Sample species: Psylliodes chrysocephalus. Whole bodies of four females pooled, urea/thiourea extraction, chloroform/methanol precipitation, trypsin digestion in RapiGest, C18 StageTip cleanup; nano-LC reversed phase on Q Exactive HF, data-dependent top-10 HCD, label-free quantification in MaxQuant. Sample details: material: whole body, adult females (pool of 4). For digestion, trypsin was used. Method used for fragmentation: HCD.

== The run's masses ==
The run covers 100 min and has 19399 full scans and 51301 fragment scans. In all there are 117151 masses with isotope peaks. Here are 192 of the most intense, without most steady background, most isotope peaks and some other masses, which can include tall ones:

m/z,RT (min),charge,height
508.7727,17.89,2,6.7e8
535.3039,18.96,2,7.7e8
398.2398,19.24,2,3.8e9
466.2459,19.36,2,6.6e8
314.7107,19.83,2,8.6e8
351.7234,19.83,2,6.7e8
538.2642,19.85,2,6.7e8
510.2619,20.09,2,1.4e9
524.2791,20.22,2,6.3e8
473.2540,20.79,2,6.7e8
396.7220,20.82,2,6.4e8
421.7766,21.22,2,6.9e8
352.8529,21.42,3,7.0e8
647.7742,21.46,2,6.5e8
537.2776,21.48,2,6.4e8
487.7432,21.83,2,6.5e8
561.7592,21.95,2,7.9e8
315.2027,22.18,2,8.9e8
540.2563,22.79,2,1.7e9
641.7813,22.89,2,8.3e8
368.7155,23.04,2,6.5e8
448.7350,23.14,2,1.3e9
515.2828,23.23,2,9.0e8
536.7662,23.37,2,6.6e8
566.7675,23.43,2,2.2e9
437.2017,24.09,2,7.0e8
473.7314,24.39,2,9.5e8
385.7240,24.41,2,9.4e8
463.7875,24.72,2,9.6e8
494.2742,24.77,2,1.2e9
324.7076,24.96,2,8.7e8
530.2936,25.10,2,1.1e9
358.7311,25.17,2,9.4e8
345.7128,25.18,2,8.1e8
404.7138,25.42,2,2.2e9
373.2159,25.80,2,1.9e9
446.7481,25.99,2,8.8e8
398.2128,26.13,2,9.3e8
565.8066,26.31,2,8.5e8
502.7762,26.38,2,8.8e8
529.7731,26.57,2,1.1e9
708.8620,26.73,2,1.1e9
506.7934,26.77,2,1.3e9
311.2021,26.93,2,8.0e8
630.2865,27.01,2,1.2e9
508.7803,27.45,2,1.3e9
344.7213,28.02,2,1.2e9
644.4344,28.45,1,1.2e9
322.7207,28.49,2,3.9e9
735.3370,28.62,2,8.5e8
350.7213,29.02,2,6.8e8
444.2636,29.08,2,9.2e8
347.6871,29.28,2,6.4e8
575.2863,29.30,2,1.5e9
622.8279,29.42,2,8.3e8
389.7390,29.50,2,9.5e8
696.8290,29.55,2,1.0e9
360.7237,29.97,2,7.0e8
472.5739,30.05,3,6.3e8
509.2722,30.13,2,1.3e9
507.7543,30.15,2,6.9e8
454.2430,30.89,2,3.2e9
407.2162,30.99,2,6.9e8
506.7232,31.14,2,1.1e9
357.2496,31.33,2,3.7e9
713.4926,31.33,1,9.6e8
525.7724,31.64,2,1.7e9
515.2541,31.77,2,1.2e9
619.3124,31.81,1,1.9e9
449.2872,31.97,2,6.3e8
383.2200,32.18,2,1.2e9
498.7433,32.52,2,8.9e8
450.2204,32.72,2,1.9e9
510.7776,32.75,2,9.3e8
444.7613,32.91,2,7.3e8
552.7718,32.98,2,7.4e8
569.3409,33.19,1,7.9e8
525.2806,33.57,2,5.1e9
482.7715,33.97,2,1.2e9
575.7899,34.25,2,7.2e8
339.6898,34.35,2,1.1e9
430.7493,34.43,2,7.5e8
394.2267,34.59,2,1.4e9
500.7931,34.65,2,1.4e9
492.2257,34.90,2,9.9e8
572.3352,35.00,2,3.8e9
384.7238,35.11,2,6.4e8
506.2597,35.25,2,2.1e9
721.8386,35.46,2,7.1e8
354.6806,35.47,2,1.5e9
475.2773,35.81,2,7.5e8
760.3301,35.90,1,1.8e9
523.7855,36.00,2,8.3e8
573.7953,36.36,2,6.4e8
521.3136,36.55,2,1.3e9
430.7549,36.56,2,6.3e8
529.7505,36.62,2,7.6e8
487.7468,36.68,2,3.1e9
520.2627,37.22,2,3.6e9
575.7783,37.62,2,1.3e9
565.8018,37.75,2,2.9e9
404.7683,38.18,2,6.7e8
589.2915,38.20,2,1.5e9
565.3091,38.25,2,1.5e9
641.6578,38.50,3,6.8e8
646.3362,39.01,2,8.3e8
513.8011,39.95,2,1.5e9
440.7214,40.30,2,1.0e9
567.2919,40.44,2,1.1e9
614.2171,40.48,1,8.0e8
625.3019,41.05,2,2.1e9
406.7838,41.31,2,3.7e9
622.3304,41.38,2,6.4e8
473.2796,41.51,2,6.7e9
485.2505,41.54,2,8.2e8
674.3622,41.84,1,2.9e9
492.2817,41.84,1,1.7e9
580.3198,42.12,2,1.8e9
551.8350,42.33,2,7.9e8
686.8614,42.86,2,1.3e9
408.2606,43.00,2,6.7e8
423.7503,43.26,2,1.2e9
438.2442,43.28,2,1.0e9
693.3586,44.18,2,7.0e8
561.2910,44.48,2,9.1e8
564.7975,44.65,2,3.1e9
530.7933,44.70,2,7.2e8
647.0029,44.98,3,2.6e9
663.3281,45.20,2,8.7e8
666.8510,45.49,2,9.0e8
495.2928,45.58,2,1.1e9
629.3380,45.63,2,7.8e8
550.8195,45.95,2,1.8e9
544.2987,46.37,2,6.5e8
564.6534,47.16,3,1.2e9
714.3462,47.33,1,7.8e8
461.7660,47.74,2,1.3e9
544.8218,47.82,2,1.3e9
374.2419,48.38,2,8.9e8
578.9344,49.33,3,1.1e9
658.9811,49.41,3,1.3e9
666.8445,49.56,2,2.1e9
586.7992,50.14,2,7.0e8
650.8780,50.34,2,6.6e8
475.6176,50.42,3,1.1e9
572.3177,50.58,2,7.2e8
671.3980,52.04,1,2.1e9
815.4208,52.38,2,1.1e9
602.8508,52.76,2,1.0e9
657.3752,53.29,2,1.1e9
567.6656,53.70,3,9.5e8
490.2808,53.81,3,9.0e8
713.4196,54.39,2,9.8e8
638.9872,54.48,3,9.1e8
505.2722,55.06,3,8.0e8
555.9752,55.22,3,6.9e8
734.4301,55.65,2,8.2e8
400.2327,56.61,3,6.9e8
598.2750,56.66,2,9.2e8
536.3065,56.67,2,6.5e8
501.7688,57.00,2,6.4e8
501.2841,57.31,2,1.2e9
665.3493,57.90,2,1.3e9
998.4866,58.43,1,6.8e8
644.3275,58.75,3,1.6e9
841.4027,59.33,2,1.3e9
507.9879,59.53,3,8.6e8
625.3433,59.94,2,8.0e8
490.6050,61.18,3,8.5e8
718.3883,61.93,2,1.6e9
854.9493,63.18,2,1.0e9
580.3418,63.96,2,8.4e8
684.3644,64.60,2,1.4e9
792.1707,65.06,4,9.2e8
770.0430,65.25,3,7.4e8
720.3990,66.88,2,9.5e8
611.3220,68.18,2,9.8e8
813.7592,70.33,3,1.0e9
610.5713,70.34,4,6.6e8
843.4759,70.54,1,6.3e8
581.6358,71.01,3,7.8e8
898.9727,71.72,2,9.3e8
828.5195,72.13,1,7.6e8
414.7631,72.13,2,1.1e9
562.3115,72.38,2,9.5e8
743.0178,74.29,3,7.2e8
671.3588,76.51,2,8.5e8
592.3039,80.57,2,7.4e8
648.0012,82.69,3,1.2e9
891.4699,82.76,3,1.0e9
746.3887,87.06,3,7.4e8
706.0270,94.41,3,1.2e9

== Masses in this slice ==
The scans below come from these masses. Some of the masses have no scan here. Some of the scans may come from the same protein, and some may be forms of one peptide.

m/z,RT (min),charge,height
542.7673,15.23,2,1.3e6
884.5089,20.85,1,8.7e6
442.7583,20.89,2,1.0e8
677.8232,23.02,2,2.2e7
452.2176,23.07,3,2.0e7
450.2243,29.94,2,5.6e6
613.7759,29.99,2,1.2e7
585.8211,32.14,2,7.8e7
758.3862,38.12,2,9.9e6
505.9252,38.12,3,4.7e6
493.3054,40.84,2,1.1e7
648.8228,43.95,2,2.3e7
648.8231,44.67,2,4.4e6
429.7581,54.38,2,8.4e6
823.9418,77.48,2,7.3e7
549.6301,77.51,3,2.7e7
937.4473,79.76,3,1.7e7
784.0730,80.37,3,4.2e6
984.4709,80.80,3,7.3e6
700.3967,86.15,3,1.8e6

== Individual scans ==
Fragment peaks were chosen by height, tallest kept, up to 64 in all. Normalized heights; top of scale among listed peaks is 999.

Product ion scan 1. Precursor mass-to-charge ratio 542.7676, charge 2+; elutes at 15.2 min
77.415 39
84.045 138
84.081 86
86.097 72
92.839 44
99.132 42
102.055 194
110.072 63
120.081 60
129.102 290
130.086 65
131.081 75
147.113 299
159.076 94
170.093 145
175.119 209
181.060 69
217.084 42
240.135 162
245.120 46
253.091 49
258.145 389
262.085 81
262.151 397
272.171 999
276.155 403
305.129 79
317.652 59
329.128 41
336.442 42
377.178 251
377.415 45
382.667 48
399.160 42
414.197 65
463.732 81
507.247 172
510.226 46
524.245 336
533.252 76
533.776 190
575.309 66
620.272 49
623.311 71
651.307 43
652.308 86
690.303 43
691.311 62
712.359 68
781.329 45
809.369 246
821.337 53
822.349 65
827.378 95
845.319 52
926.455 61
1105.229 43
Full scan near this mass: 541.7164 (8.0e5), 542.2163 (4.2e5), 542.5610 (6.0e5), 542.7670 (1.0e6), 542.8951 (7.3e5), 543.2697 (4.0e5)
Best hit: not identified

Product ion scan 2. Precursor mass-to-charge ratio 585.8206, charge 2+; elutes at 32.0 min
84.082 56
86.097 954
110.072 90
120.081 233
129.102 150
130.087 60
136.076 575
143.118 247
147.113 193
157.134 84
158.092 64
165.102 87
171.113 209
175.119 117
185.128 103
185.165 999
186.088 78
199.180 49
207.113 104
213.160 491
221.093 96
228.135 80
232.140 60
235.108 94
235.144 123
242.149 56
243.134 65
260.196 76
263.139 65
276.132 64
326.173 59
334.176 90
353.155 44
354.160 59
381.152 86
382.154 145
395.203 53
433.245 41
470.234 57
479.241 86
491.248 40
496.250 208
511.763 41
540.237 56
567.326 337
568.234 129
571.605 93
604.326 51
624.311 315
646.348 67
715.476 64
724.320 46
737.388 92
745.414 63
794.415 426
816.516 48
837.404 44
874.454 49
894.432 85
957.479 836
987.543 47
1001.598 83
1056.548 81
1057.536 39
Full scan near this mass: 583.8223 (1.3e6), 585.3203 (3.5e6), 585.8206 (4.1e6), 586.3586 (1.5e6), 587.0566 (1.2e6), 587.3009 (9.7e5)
Best hit: IVYGIQTYGR at M+1
Posterior probability: 99%
From: GH18 domain-containing protein (PSYICH_LOCUS14918, A0A9P0D5I4)
Assigned peaks:
86.10 → imm. L/I
136.08 → imm. Y
143.12 → int(GI-CO)
158.09 → y1-NH3
171.11 → int(GI)
175.12 → y1
185.17 → a2
213.16 → b2
221.09 → int(YG)
232.14 → y2
235.14 → int(VY-CO)
242.15 → int(IQ)
263.14 → int(VY)
334.18 → int(YGI)
395.20 → y3
433.25 → b4
470.23 → y8-H2O++
479.24 → y8++
496.25 → y4
624.31 → y5
737.39 → y6
794.42 → y7
957.48 → y8
1056.55 → y9

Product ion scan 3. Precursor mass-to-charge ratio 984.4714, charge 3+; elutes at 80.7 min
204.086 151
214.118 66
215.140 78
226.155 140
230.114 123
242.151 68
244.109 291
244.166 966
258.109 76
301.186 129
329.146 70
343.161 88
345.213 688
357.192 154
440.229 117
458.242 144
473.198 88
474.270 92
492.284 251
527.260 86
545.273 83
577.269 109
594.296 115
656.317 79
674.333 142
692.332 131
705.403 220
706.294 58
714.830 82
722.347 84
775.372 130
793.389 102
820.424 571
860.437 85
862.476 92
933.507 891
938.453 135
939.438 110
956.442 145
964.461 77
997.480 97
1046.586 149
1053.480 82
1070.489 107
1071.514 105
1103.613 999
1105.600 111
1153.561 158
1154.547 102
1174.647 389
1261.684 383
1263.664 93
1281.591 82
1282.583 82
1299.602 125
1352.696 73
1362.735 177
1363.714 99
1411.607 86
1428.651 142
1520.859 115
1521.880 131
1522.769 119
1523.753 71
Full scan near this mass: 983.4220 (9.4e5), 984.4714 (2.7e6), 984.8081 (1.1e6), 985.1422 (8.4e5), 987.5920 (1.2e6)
Best hit: WGLTSFTYNTQEC(+57.02)TSAGILDNVFTPK at M+1
Posterior probability: 98%
From: Protein sleepless (PSYICH_LOCUS7021, A0A9P0CXN3)
Assigned peaks:
214.12 → int(NV)
215.14 → int(LT)
226.16 → y2-H2O
230.11 → int(TQ)
242.15 → int(AGI)
244.11 → b2
244.17 → y2
258.11 → int(QE)
329.15 → int(DNV)
343.16 → int(LDN)
345.21 → y3
357.19 → b3
440.23 → b4-H2O
458.24 → b4
473.20 → int(NTQE)
474.27 → y4-H2O
492.28 → y4
527.26 → b5-H2O
545.27 → b5
674.33 → b6-H2O
692.33 → b6
705.40 → y6
775.37 → b7-H2O
793.39 → b7
820.42 → y7
933.51 → y8
938.45 → b8-H2O
956.44 → b8
1046.59 → y9
1053.48 → b9-NH3
1070.49 → b9
1103.61 → y10
1174.65 → y11
1261.68 → y12
1281.59 → b11-H2O
1282.58 → b11-NH3
1299.60 → b11
1362.74 → y13
1411.61 → b12-NH3
1428.65 → b12
1522.77 → y14

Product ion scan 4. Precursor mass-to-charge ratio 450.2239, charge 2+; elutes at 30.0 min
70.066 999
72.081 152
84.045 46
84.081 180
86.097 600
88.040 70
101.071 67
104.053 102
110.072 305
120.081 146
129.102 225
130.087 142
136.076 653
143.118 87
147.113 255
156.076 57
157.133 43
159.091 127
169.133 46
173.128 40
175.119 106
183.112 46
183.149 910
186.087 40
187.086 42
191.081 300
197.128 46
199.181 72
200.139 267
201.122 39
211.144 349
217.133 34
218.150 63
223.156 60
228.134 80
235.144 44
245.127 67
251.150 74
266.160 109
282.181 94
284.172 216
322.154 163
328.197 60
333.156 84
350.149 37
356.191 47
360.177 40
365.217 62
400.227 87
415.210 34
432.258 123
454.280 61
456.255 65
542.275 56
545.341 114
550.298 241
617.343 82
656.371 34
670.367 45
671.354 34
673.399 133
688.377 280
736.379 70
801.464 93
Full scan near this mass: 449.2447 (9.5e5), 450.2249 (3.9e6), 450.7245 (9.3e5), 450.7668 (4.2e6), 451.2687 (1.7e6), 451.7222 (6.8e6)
Best hit: YWANFAK
Posterior probability: 98%
From: Acetylcholinesterase (PSYICH_LOCUS1364, A0A9P0CF69)
Assigned peaks:
84.08 → imm. K-NH3
120.08 → imm. F
129.10 → y1-H2O
130.09 → y1-NH3
136.08 → imm. Y
147.11 → y1
159.09 → imm. W
200.14 → y2-H2O
201.12 → y2-NH3
218.15 → y2
322.15 → a2
333.16 → int(ANF)
350.15 → b2
360.18 → y6-NH3++
365.22 → y3
550.30 → y5
736.38 → y6

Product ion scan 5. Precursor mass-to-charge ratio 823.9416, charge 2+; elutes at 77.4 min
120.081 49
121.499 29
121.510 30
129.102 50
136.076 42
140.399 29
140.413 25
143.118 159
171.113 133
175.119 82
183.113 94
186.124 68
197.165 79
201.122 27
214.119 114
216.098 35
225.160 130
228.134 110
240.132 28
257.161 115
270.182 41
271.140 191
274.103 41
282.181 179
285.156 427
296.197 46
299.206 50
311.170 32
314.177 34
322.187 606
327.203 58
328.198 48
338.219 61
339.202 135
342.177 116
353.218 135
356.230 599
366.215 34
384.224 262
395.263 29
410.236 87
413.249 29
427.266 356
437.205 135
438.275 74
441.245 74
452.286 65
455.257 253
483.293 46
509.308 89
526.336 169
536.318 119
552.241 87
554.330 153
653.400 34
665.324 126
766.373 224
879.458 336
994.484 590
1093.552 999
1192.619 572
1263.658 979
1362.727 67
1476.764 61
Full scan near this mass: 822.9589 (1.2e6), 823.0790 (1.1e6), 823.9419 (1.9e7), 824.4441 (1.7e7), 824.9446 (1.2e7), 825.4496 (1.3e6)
Best hit: GLGGVAVVDLTLDDFR
Posterior probability: 99%
From: GH18 domain-containing protein (PSYICH_LOCUS14918, A0A9P0D5I4)
Assigned peaks:
120.08 → imm. F
143.12 → a2
171.11 → b2
175.12 → y1
214.12 → int(GGV)
228.13 → b3
257.16 → a4
270.18 → int(VAV)
285.16 → b4
322.19 → y2
327.20 → int(LGGV)
356.23 → a5
366.22 → b5-H2O
384.22 → b5
427.27 → a6
455.26 → b6
526.34 → a7
536.32 → b7-H2O
552.24 → y4
554.33 → b7
653.40 → b8
665.32 → y5
766.37 → y6
879.46 → y7
994.48 → y8
1093.55 → y9
1192.62 → y10
1263.66 → y11
1362.73 → y12
1476.76 → y14

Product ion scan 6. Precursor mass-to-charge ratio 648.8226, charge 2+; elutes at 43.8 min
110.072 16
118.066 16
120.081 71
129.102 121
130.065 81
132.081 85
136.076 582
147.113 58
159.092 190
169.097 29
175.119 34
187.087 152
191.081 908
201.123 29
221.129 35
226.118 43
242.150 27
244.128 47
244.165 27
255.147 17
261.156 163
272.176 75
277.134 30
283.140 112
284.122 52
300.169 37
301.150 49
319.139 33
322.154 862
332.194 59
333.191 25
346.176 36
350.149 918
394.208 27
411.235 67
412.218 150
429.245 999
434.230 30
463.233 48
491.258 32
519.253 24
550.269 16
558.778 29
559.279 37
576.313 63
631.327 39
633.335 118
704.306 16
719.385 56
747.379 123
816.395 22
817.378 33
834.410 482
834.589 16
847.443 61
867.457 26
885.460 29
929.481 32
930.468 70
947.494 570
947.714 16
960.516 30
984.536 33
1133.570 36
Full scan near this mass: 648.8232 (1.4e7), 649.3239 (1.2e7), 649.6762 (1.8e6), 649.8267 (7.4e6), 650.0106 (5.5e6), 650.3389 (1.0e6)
Best hit: YWLSNGFPANK
Posterior probability: 99%
From: GH18 domain-containing protein (PSYICH_LOCUS14918, A0A9P0D5I4)
Assigned peaks:
120.08 → imm. F
129.10 → y1-H2O
136.08 → imm. Y
147.11 → y1
159.09 → imm. W
169.10 → int(PA)
201.12 → int(LS)
244.13 → y2-NH3
261.16 → y2
272.18 → int(WL-CO)
283.14 → int(PAN)
300.17 → int(WL)
319.14 → int(NGF)
322.15 → a2
332.19 → y3
350.15 → b2
411.24 → y4-H2O
412.22 → y4-NH3
429.25 → y4
463.23 → b3
550.27 → b4
558.78 → y10-NH3++
559.28 → y10-NH3++ isotope
576.31 → y5
633.34 → y6
704.31 → b6-NH3
747.38 → y7
816.40 → y8-H2O
817.38 → y8-NH3
834.41 → y8
929.48 → y9-H2O
930.47 → y9-NH3
947.49 → y9
1133.57 → y10

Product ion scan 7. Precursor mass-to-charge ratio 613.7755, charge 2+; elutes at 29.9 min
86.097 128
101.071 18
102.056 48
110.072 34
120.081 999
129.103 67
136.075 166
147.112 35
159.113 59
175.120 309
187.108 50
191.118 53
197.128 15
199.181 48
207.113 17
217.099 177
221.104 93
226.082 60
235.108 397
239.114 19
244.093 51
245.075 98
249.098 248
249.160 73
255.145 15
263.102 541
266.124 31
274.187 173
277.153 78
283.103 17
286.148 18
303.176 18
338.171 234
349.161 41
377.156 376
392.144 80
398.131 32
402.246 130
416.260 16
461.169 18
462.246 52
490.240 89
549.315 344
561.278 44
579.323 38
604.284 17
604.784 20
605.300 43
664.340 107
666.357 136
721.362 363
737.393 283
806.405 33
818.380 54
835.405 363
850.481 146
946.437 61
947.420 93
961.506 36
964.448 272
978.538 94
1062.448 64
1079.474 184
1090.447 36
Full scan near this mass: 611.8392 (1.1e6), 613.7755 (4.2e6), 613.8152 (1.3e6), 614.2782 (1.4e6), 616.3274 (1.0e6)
Best hit: FDENGDFQVR
Posterior probability: 99%
From: GH18 domain-containing protein (PSYICH_LOCUS14918, A0A9P0D5I4)
Assigned peaks:
101.07 → imm. Q
102.06 → imm. E
120.08 → imm. F
175.12 → y1
226.08 → int(EN-H2O)
235.11 → a2
244.09 → int(EN)
245.08 → int(DE)
263.10 → b2
274.19 → y2
392.14 → b3
402.25 → y3
549.32 → y4
664.34 → y5
721.36 → y6
818.38 → y7-NH3
835.41 → y7
946.44 → y8-H2O
947.42 → y8-NH3
964.45 → y8
1062.45 → y9-NH3
1079.47 → y9

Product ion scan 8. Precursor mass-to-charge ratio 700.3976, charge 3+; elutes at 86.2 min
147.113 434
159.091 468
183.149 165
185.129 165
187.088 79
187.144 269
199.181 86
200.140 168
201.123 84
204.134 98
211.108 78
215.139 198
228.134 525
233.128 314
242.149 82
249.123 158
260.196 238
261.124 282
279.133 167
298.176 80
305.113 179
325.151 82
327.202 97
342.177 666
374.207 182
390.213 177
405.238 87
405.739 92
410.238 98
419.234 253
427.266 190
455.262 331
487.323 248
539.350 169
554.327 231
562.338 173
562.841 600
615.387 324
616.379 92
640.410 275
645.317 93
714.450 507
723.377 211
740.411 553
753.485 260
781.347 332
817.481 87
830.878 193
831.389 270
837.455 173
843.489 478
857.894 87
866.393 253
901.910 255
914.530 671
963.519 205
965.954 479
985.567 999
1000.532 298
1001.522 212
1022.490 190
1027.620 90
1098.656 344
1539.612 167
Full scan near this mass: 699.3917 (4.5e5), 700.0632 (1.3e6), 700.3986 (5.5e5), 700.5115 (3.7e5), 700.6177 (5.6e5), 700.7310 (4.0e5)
Best hit: LNNIVWPYIAAEVQNIIK at M+1
Posterior probability: 99%
From: Bifunctional coenzyme A synthase (PSYICH_LOCUS5168, A0A9P0GC25)
Assigned peaks:
147.11 → y1
159.09 → imm. W
185.13 → int(IA)
187.14 → y3++
200.14 → a2
211.11 → b2-NH3
228.13 → b2
233.13 → int(PY-CO)
260.20 → y2
261.12 → int(PY)
325.15 → b3-NH3
327.20 → int(NIV)
342.18 → b3
374.21 → int(PYI)
427.27 → a4
455.26 → b4
487.32 → y4
554.33 → b5
615.39 → y5
714.45 → y6
723.38 → b6-NH3
740.41 → b6
837.46 → b7
843.49 → y7
914.53 → y8
985.57 → y9
1000.53 → b8
1098.66 → y10

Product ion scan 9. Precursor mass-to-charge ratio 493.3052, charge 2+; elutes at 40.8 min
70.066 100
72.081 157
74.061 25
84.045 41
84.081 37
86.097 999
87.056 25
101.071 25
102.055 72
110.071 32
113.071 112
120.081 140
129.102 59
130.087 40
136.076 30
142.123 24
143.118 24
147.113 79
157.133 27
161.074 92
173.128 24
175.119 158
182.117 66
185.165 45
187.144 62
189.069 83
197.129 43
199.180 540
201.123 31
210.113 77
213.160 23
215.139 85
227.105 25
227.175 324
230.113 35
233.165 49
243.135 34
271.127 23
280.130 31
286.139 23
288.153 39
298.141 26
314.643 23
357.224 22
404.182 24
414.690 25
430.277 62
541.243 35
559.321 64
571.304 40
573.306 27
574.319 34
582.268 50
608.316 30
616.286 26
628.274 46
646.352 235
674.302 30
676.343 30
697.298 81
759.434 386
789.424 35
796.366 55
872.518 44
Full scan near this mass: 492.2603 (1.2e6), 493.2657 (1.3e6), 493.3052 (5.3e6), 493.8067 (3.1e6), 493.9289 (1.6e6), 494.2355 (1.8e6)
Best hit: LLLSEAALR
Posterior probability: 99%
From: Bifunctional coenzyme A synthase (PSYICH_LOCUS5168, A0A9P0GC25)
Assigned peaks:
84.05 → imm. E-H2O
86.10 → imm. L/I
102.06 → imm. E
173.13 → int(LS-CO)
175.12 → y1
199.18 → a2
201.12 → int(LS)
227.18 → b2
430.28 → y4
559.32 → y5
646.35 → y6
759.43 → y7
872.52 → y8

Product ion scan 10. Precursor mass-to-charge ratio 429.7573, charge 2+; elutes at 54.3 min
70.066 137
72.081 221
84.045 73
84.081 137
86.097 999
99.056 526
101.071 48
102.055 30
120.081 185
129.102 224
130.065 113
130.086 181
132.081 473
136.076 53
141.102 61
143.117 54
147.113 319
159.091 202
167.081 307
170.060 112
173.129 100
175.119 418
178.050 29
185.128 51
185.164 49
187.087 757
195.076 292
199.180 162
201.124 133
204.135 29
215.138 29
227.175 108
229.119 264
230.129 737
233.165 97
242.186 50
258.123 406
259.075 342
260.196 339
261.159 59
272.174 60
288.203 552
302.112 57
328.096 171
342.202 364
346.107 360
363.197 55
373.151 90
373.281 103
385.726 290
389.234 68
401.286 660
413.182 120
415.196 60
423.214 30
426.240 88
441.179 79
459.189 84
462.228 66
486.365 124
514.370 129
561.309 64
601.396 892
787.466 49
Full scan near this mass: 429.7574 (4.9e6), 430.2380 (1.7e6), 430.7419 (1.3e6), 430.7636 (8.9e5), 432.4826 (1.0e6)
Best hit: AWDLLLK
Posterior probability: 99%
From: Bifunctional coenzyme A synthase (PSYICH_LOCUS5168, A0A9P0GC25)
Assigned peaks:
84.08 → imm. K-NH3
86.10 → imm. L/I
129.10 → y1-H2O
130.09 → y1-NH3
147.11 → y1
159.09 → imm. W
230.13 → a2
242.19 → y2-H2O
258.12 → b2
260.20 → y2
342.20 → int(DLL)
373.15 → b3
373.28 → y3
385.73 → y6-NH3++
415.20 → int(WDL)
486.37 → y4
601.40 → y5
787.47 → y6

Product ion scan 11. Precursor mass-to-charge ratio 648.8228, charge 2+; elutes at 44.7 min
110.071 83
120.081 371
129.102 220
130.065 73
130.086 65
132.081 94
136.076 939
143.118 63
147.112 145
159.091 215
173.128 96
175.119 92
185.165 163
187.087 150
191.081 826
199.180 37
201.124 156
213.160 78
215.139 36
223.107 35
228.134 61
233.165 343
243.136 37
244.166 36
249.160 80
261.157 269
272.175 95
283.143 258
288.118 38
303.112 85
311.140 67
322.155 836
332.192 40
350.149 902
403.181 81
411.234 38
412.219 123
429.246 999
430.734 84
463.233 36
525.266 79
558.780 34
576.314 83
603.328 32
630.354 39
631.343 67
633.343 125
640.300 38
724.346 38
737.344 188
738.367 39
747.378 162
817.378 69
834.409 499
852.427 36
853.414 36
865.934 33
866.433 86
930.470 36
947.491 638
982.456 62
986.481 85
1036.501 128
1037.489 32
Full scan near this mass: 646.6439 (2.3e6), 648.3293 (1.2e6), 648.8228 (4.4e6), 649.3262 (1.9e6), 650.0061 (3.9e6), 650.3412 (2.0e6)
The same precursor as scan 6. Shared peaks include scan 6's y1, y2, y3, y4, y5, y7, y8 and y9.
Best hit: YWLSNGFPANK
Posterior probability: 99%
From: GH18 domain-containing protein (PSYICH_LOCUS14918, A0A9P0D5I4)
Assigned peaks:
120.08 → imm. F
129.10 → y1-H2O
130.09 → y1-NH3
136.08 → imm. Y
147.11 → y1
159.09 → imm. W
173.13 → int(LS-CO)
201.12 → int(LS)
261.16 → y2
322.16 → a2
332.19 → y3
350.15 → b2
411.23 → y4-H2O
412.22 → y4-NH3
429.25 → y4
463.23 → b3
558.78 → y10-NH3++
576.31 → y5
747.38 → y7
817.38 → y8-NH3
834.41 → y8
930.47 → y9-NH3
947.49 → y9

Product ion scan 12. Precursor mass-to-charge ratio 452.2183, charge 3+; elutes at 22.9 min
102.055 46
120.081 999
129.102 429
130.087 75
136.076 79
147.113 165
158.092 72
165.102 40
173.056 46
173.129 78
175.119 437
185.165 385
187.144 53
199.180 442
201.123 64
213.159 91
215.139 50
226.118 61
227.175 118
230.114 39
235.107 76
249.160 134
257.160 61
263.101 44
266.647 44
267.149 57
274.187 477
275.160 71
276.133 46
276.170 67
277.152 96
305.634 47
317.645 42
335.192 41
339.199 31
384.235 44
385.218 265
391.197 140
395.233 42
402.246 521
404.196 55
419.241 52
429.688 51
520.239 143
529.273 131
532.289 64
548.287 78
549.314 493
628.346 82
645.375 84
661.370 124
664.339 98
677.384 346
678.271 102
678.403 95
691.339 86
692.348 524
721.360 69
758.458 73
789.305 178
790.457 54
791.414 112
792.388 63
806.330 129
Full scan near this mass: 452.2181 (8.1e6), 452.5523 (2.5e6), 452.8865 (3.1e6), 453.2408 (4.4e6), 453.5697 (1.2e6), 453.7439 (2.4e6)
Compared with scan 7, the neutral mass is about 128.10 Da heavier. The peaks in common include scan 7's y1, y2, y3, y4, y5 and y6. Shifted by that mass: that scan's b2 to 391.20 (b3 here), b3 to 520.24 (b4 here).
Best hit: KFDENGDFQVR
Posterior probability: 99%
From: GH18 domain-containing protein (PSYICH_LOCUS14918, A0A9P0D5I4)
Assigned peaks:
102.06 → imm. E
120.08 → imm. F
158.09 → y1-NH3
173.06 → int(GD)
175.12 → y1
235.11 → int(FD-CO)
257.16 → y2-NH3
263.10 → int(FD)
266.65 → y4-NH3++
274.19 → y2
275.16 → y4++
276.13 → int(FQ)
276.17 → b2
317.65 → b5++
384.24 → y3-H2O
385.22 → y3-NH3
391.20 → b3
402.25 → y3
520.24 → b4
532.29 → y4-NH3
549.31 → y4
664.34 → y5
721.36 → y6
789.31 → b7-NH3
806.33 → b7

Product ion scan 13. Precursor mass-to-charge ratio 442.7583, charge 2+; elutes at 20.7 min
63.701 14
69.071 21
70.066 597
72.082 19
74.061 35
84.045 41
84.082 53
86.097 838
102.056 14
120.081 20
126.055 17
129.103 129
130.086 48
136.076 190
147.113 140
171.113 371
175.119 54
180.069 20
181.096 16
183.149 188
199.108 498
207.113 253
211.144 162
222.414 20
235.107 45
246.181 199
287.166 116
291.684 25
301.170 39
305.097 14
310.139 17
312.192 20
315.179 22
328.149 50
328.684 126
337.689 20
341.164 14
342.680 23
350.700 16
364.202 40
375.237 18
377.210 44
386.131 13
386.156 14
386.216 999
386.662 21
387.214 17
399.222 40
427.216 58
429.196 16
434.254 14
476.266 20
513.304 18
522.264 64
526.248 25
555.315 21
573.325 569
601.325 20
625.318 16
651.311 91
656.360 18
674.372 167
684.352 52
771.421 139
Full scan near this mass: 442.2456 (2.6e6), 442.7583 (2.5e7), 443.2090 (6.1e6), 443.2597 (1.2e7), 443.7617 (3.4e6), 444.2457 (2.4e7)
Best hit: IPTPTEVK
Posterior probability: 99%
From: GH18 domain-containing protein (PSYICH_LOCUS14918, A0A9P0D5I4)
Assigned peaks:
70.07 → imm. P
72.08 → imm. V
74.06 → imm. T
84.05 → imm. E-H2O
84.08 → imm. K-NH3
86.10 → imm. L/I
102.06 → imm. E
129.10 → y1-H2O
130.09 → y1-NH3
147.11 → y1
171.11 → int(PT-CO)
181.10 → int(PT-H2O)
183.15 → a2
199.11 → int(PT)
211.14 → b2
246.18 → y2
287.17 → y5++
310.14 → int(PTE-H2O)
312.19 → b3
328.15 → int(PTE)
328.68 → y6-H2O++
337.69 → y6++
377.21 → y7-H2O++
386.22 → y7++
427.22 → int(PTEV)
429.20 → int(TPTE)
476.27 → y4
526.25 → int(PTPTE)
555.32 → y5-H2O
573.33 → y5
625.32 → int(PTPTEV)
656.36 → y6-H2O
674.37 → y6
771.42 → y7

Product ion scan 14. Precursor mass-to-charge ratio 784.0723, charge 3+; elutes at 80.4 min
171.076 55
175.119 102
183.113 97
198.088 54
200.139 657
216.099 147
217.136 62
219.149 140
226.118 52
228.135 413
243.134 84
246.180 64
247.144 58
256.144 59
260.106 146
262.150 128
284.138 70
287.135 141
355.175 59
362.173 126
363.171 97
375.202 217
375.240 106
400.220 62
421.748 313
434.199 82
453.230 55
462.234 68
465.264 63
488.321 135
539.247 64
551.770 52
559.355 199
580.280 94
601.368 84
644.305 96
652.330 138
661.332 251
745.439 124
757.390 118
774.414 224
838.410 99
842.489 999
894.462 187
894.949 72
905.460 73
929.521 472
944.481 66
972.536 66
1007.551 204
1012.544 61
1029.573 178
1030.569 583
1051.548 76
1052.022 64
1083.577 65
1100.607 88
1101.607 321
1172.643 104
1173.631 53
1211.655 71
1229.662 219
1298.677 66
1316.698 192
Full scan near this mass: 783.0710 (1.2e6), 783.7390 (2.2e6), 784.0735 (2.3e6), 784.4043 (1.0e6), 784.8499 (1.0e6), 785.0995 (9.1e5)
Best hit: NLFSQAIMQSGAATSPWAIISR at M+1
Posterior probability: 99%
From: Acetylcholinesterase (PSYICH_LOCUS1364, A0A9P0CF69)
Assigned peaks:
175.12 → y1
198.09 → int(SQ-H2O)
200.14 → a2
216.10 → int(SQ)
228.14 → b2
256.14 → int(PW-CO)
260.11 → int(MQ)
262.15 → y2
284.14 → int(PW)
287.14 → int(SQA)
355.18 → int(PWA)
375.20 → b3
400.22 → int(SQAI)
421.75 → y7++
462.23 → b4
465.26 → y8++
488.32 → y4
559.36 → y5
644.31 → b6-NH3
661.33 → b6
745.44 → y6
757.39 → b7-NH3
774.41 → b7
842.49 → y7
905.46 → b8
929.52 → y8
1030.57 → y9
1101.61 → y10
1172.64 → y11
1211.66 → y12-H2O
1229.66 → y12
1298.68 → y13-H2O
1316.70 → y13

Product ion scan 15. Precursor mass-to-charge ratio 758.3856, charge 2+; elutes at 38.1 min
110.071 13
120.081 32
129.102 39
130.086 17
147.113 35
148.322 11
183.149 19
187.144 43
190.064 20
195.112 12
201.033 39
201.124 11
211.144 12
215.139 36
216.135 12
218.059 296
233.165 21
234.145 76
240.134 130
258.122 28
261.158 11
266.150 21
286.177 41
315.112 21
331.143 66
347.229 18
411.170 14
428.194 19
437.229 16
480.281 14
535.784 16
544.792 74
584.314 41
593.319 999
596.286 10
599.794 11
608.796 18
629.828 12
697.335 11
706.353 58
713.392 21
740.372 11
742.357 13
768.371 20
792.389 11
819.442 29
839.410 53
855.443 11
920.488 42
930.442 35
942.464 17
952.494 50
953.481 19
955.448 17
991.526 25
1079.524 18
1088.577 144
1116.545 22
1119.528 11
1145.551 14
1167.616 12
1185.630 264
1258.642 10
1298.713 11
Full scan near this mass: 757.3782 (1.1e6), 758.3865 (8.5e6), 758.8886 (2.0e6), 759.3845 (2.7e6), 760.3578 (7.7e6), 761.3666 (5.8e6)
Best hit: GC(+57.02)LPPATIGC(+57.02)AAISK
Posterior probability: 99%
From: Protein sleepless (PSYICH_LOCUS7021, A0A9P0CXN3)
Assigned peaks:
129.10 → y1-H2O
130.09 → y1-NH3
147.11 → y1
183.15 → int(LP-CO)
187.14 → int(TI-CO)
190.06 → a2
195.11 → int(PP)
201.12 → int(IS)
211.14 → int(LP)
215.14 → int(TI)
216.14 → y2-H2O
218.06 → b2
234.15 → y2
266.15 → int(PPA)
286.18 → int(ATI)
331.14 → b3
347.23 → y3
428.19 → b4
480.28 → int(PPATI)
535.78 → y11-H2O++
544.79 → y11++
584.31 → y12-H2O++
593.32 → y12++
596.29 → b6
697.34 → b7
706.35 → y7
819.44 → y8
920.49 → y9
991.53 → y10
1088.58 → y11
1167.62 → y12-H2O
1185.63 → y12
1298.71 → y13

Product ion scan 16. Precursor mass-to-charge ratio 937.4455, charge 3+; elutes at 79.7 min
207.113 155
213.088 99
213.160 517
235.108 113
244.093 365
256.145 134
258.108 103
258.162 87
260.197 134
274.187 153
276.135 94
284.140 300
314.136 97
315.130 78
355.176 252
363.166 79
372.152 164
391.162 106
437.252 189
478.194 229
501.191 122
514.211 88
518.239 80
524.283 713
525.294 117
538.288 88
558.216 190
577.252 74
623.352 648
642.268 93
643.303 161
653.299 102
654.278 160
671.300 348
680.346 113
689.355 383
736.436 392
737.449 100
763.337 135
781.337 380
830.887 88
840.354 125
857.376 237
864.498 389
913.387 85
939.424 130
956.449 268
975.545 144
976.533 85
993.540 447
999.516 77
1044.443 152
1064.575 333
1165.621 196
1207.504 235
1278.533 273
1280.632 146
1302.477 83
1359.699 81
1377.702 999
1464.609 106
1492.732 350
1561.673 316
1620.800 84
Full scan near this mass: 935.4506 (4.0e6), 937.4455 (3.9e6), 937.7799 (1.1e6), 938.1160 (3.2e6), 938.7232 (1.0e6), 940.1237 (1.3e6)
Best hit: not identified

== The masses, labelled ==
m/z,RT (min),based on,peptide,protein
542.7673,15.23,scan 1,unknown,-
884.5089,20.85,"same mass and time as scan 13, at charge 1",IPTPTEVK,GH18 domain-containing protein (A0A9P0D5I4)
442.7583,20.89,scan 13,IPTPTEVK,GH18 domain-containing protein (A0A9P0D5I4)
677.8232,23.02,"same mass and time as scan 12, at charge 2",KFDENGDFQVR,GH18 domain-containing protein (A0A9P0D5I4)
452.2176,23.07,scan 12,KFDENGDFQVR,GH18 domain-containing protein (A0A9P0D5I4)
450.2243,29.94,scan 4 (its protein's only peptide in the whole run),YWANFAK,Acetylcholinesterase (A0A9P0CF69) (rests on one peptide)
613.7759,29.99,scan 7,FDENGDFQVR,GH18 domain-containing protein (A0A9P0D5I4)
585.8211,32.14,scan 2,IVYGIQTYGR at M+1,GH18 domain-containing protein (A0A9P0D5I4)
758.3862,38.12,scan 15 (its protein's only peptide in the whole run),GC(+57.02)LPPATIGC(+57.02)AAISK,Protein sleepless (A0A9P0CXN3) (rests on one peptide)
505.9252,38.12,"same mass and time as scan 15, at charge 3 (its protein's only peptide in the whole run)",GC(+57.02)LPPATIGC(+57.02)AAISK,Protein sleepless (A0A9P0CXN3) (rests on one peptide)
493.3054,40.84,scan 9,LLLSEAALR,Bifunctional coenzyme A synthase (A0A9P0GC25)
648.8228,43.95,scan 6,YWLSNGFPANK,GH18 domain-containing protein (A0A9P0D5I4)
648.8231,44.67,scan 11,YWLSNGFPANK,GH18 domain-containing protein (A0A9P0D5I4)
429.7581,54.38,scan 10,AWDLLLK,Bifunctional coenzyme A synthase (A0A9P0GC25)
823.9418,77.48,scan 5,GLGGVAVVDLTLDDFR,GH18 domain-containing protein (A0A9P0D5I4)
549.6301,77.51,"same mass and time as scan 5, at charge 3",GLGGVAVVDLTLDDFR,GH18 domain-containing protein (A0A9P0D5I4)
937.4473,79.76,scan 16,unknown,-
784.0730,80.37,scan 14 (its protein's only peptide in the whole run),NLFSQAIMQSGAATSPWAIISR at M+1,Acetylcholinesterase (A0A9P0CF69) (rests on one peptide)
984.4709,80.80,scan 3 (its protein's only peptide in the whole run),WGLTSFTYNTQEC(+57.02)TSAGILDNVFTPK at M+1,Protein sleepless (A0A9P0CXN3) (rests on one peptide)
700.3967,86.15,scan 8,LNNIVWPYIAAEVQNIIK at M+1,Bifunctional coenzyme A synthase (A0A9P0GC25)

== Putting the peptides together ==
- Scans 2, 5, 6, 7, 11, 12 and 13: 6 peptides of GH18 domain-containing protein (PSYICH_LOCUS14918, A0A9P0D5I4). These scans cover residues 300-331, 375-382 and 450-465 of its 484 residues.
- Scans 3 and 15: 2 peptides of Protein sleepless (PSYICH_LOCUS7021, A0A9P0CXN3). These scans cover residues 36-61 and 79-93 of its 145 residues.
- Scans 4 and 14: 2 peptides of Acetylcholinesterase (PSYICH_LOCUS1364, A0A9P0CF69). These scans cover residues 286-307 and 541-547 of its 781 residues.
- Scans 8, 9 and 10: 3 peptides of Bifunctional coenzyme A synthase (PSYICH_LOCUS5168, A0A9P0GC25). These scans cover residues 182-190, 413-430 and 517-523 of its 527 residues.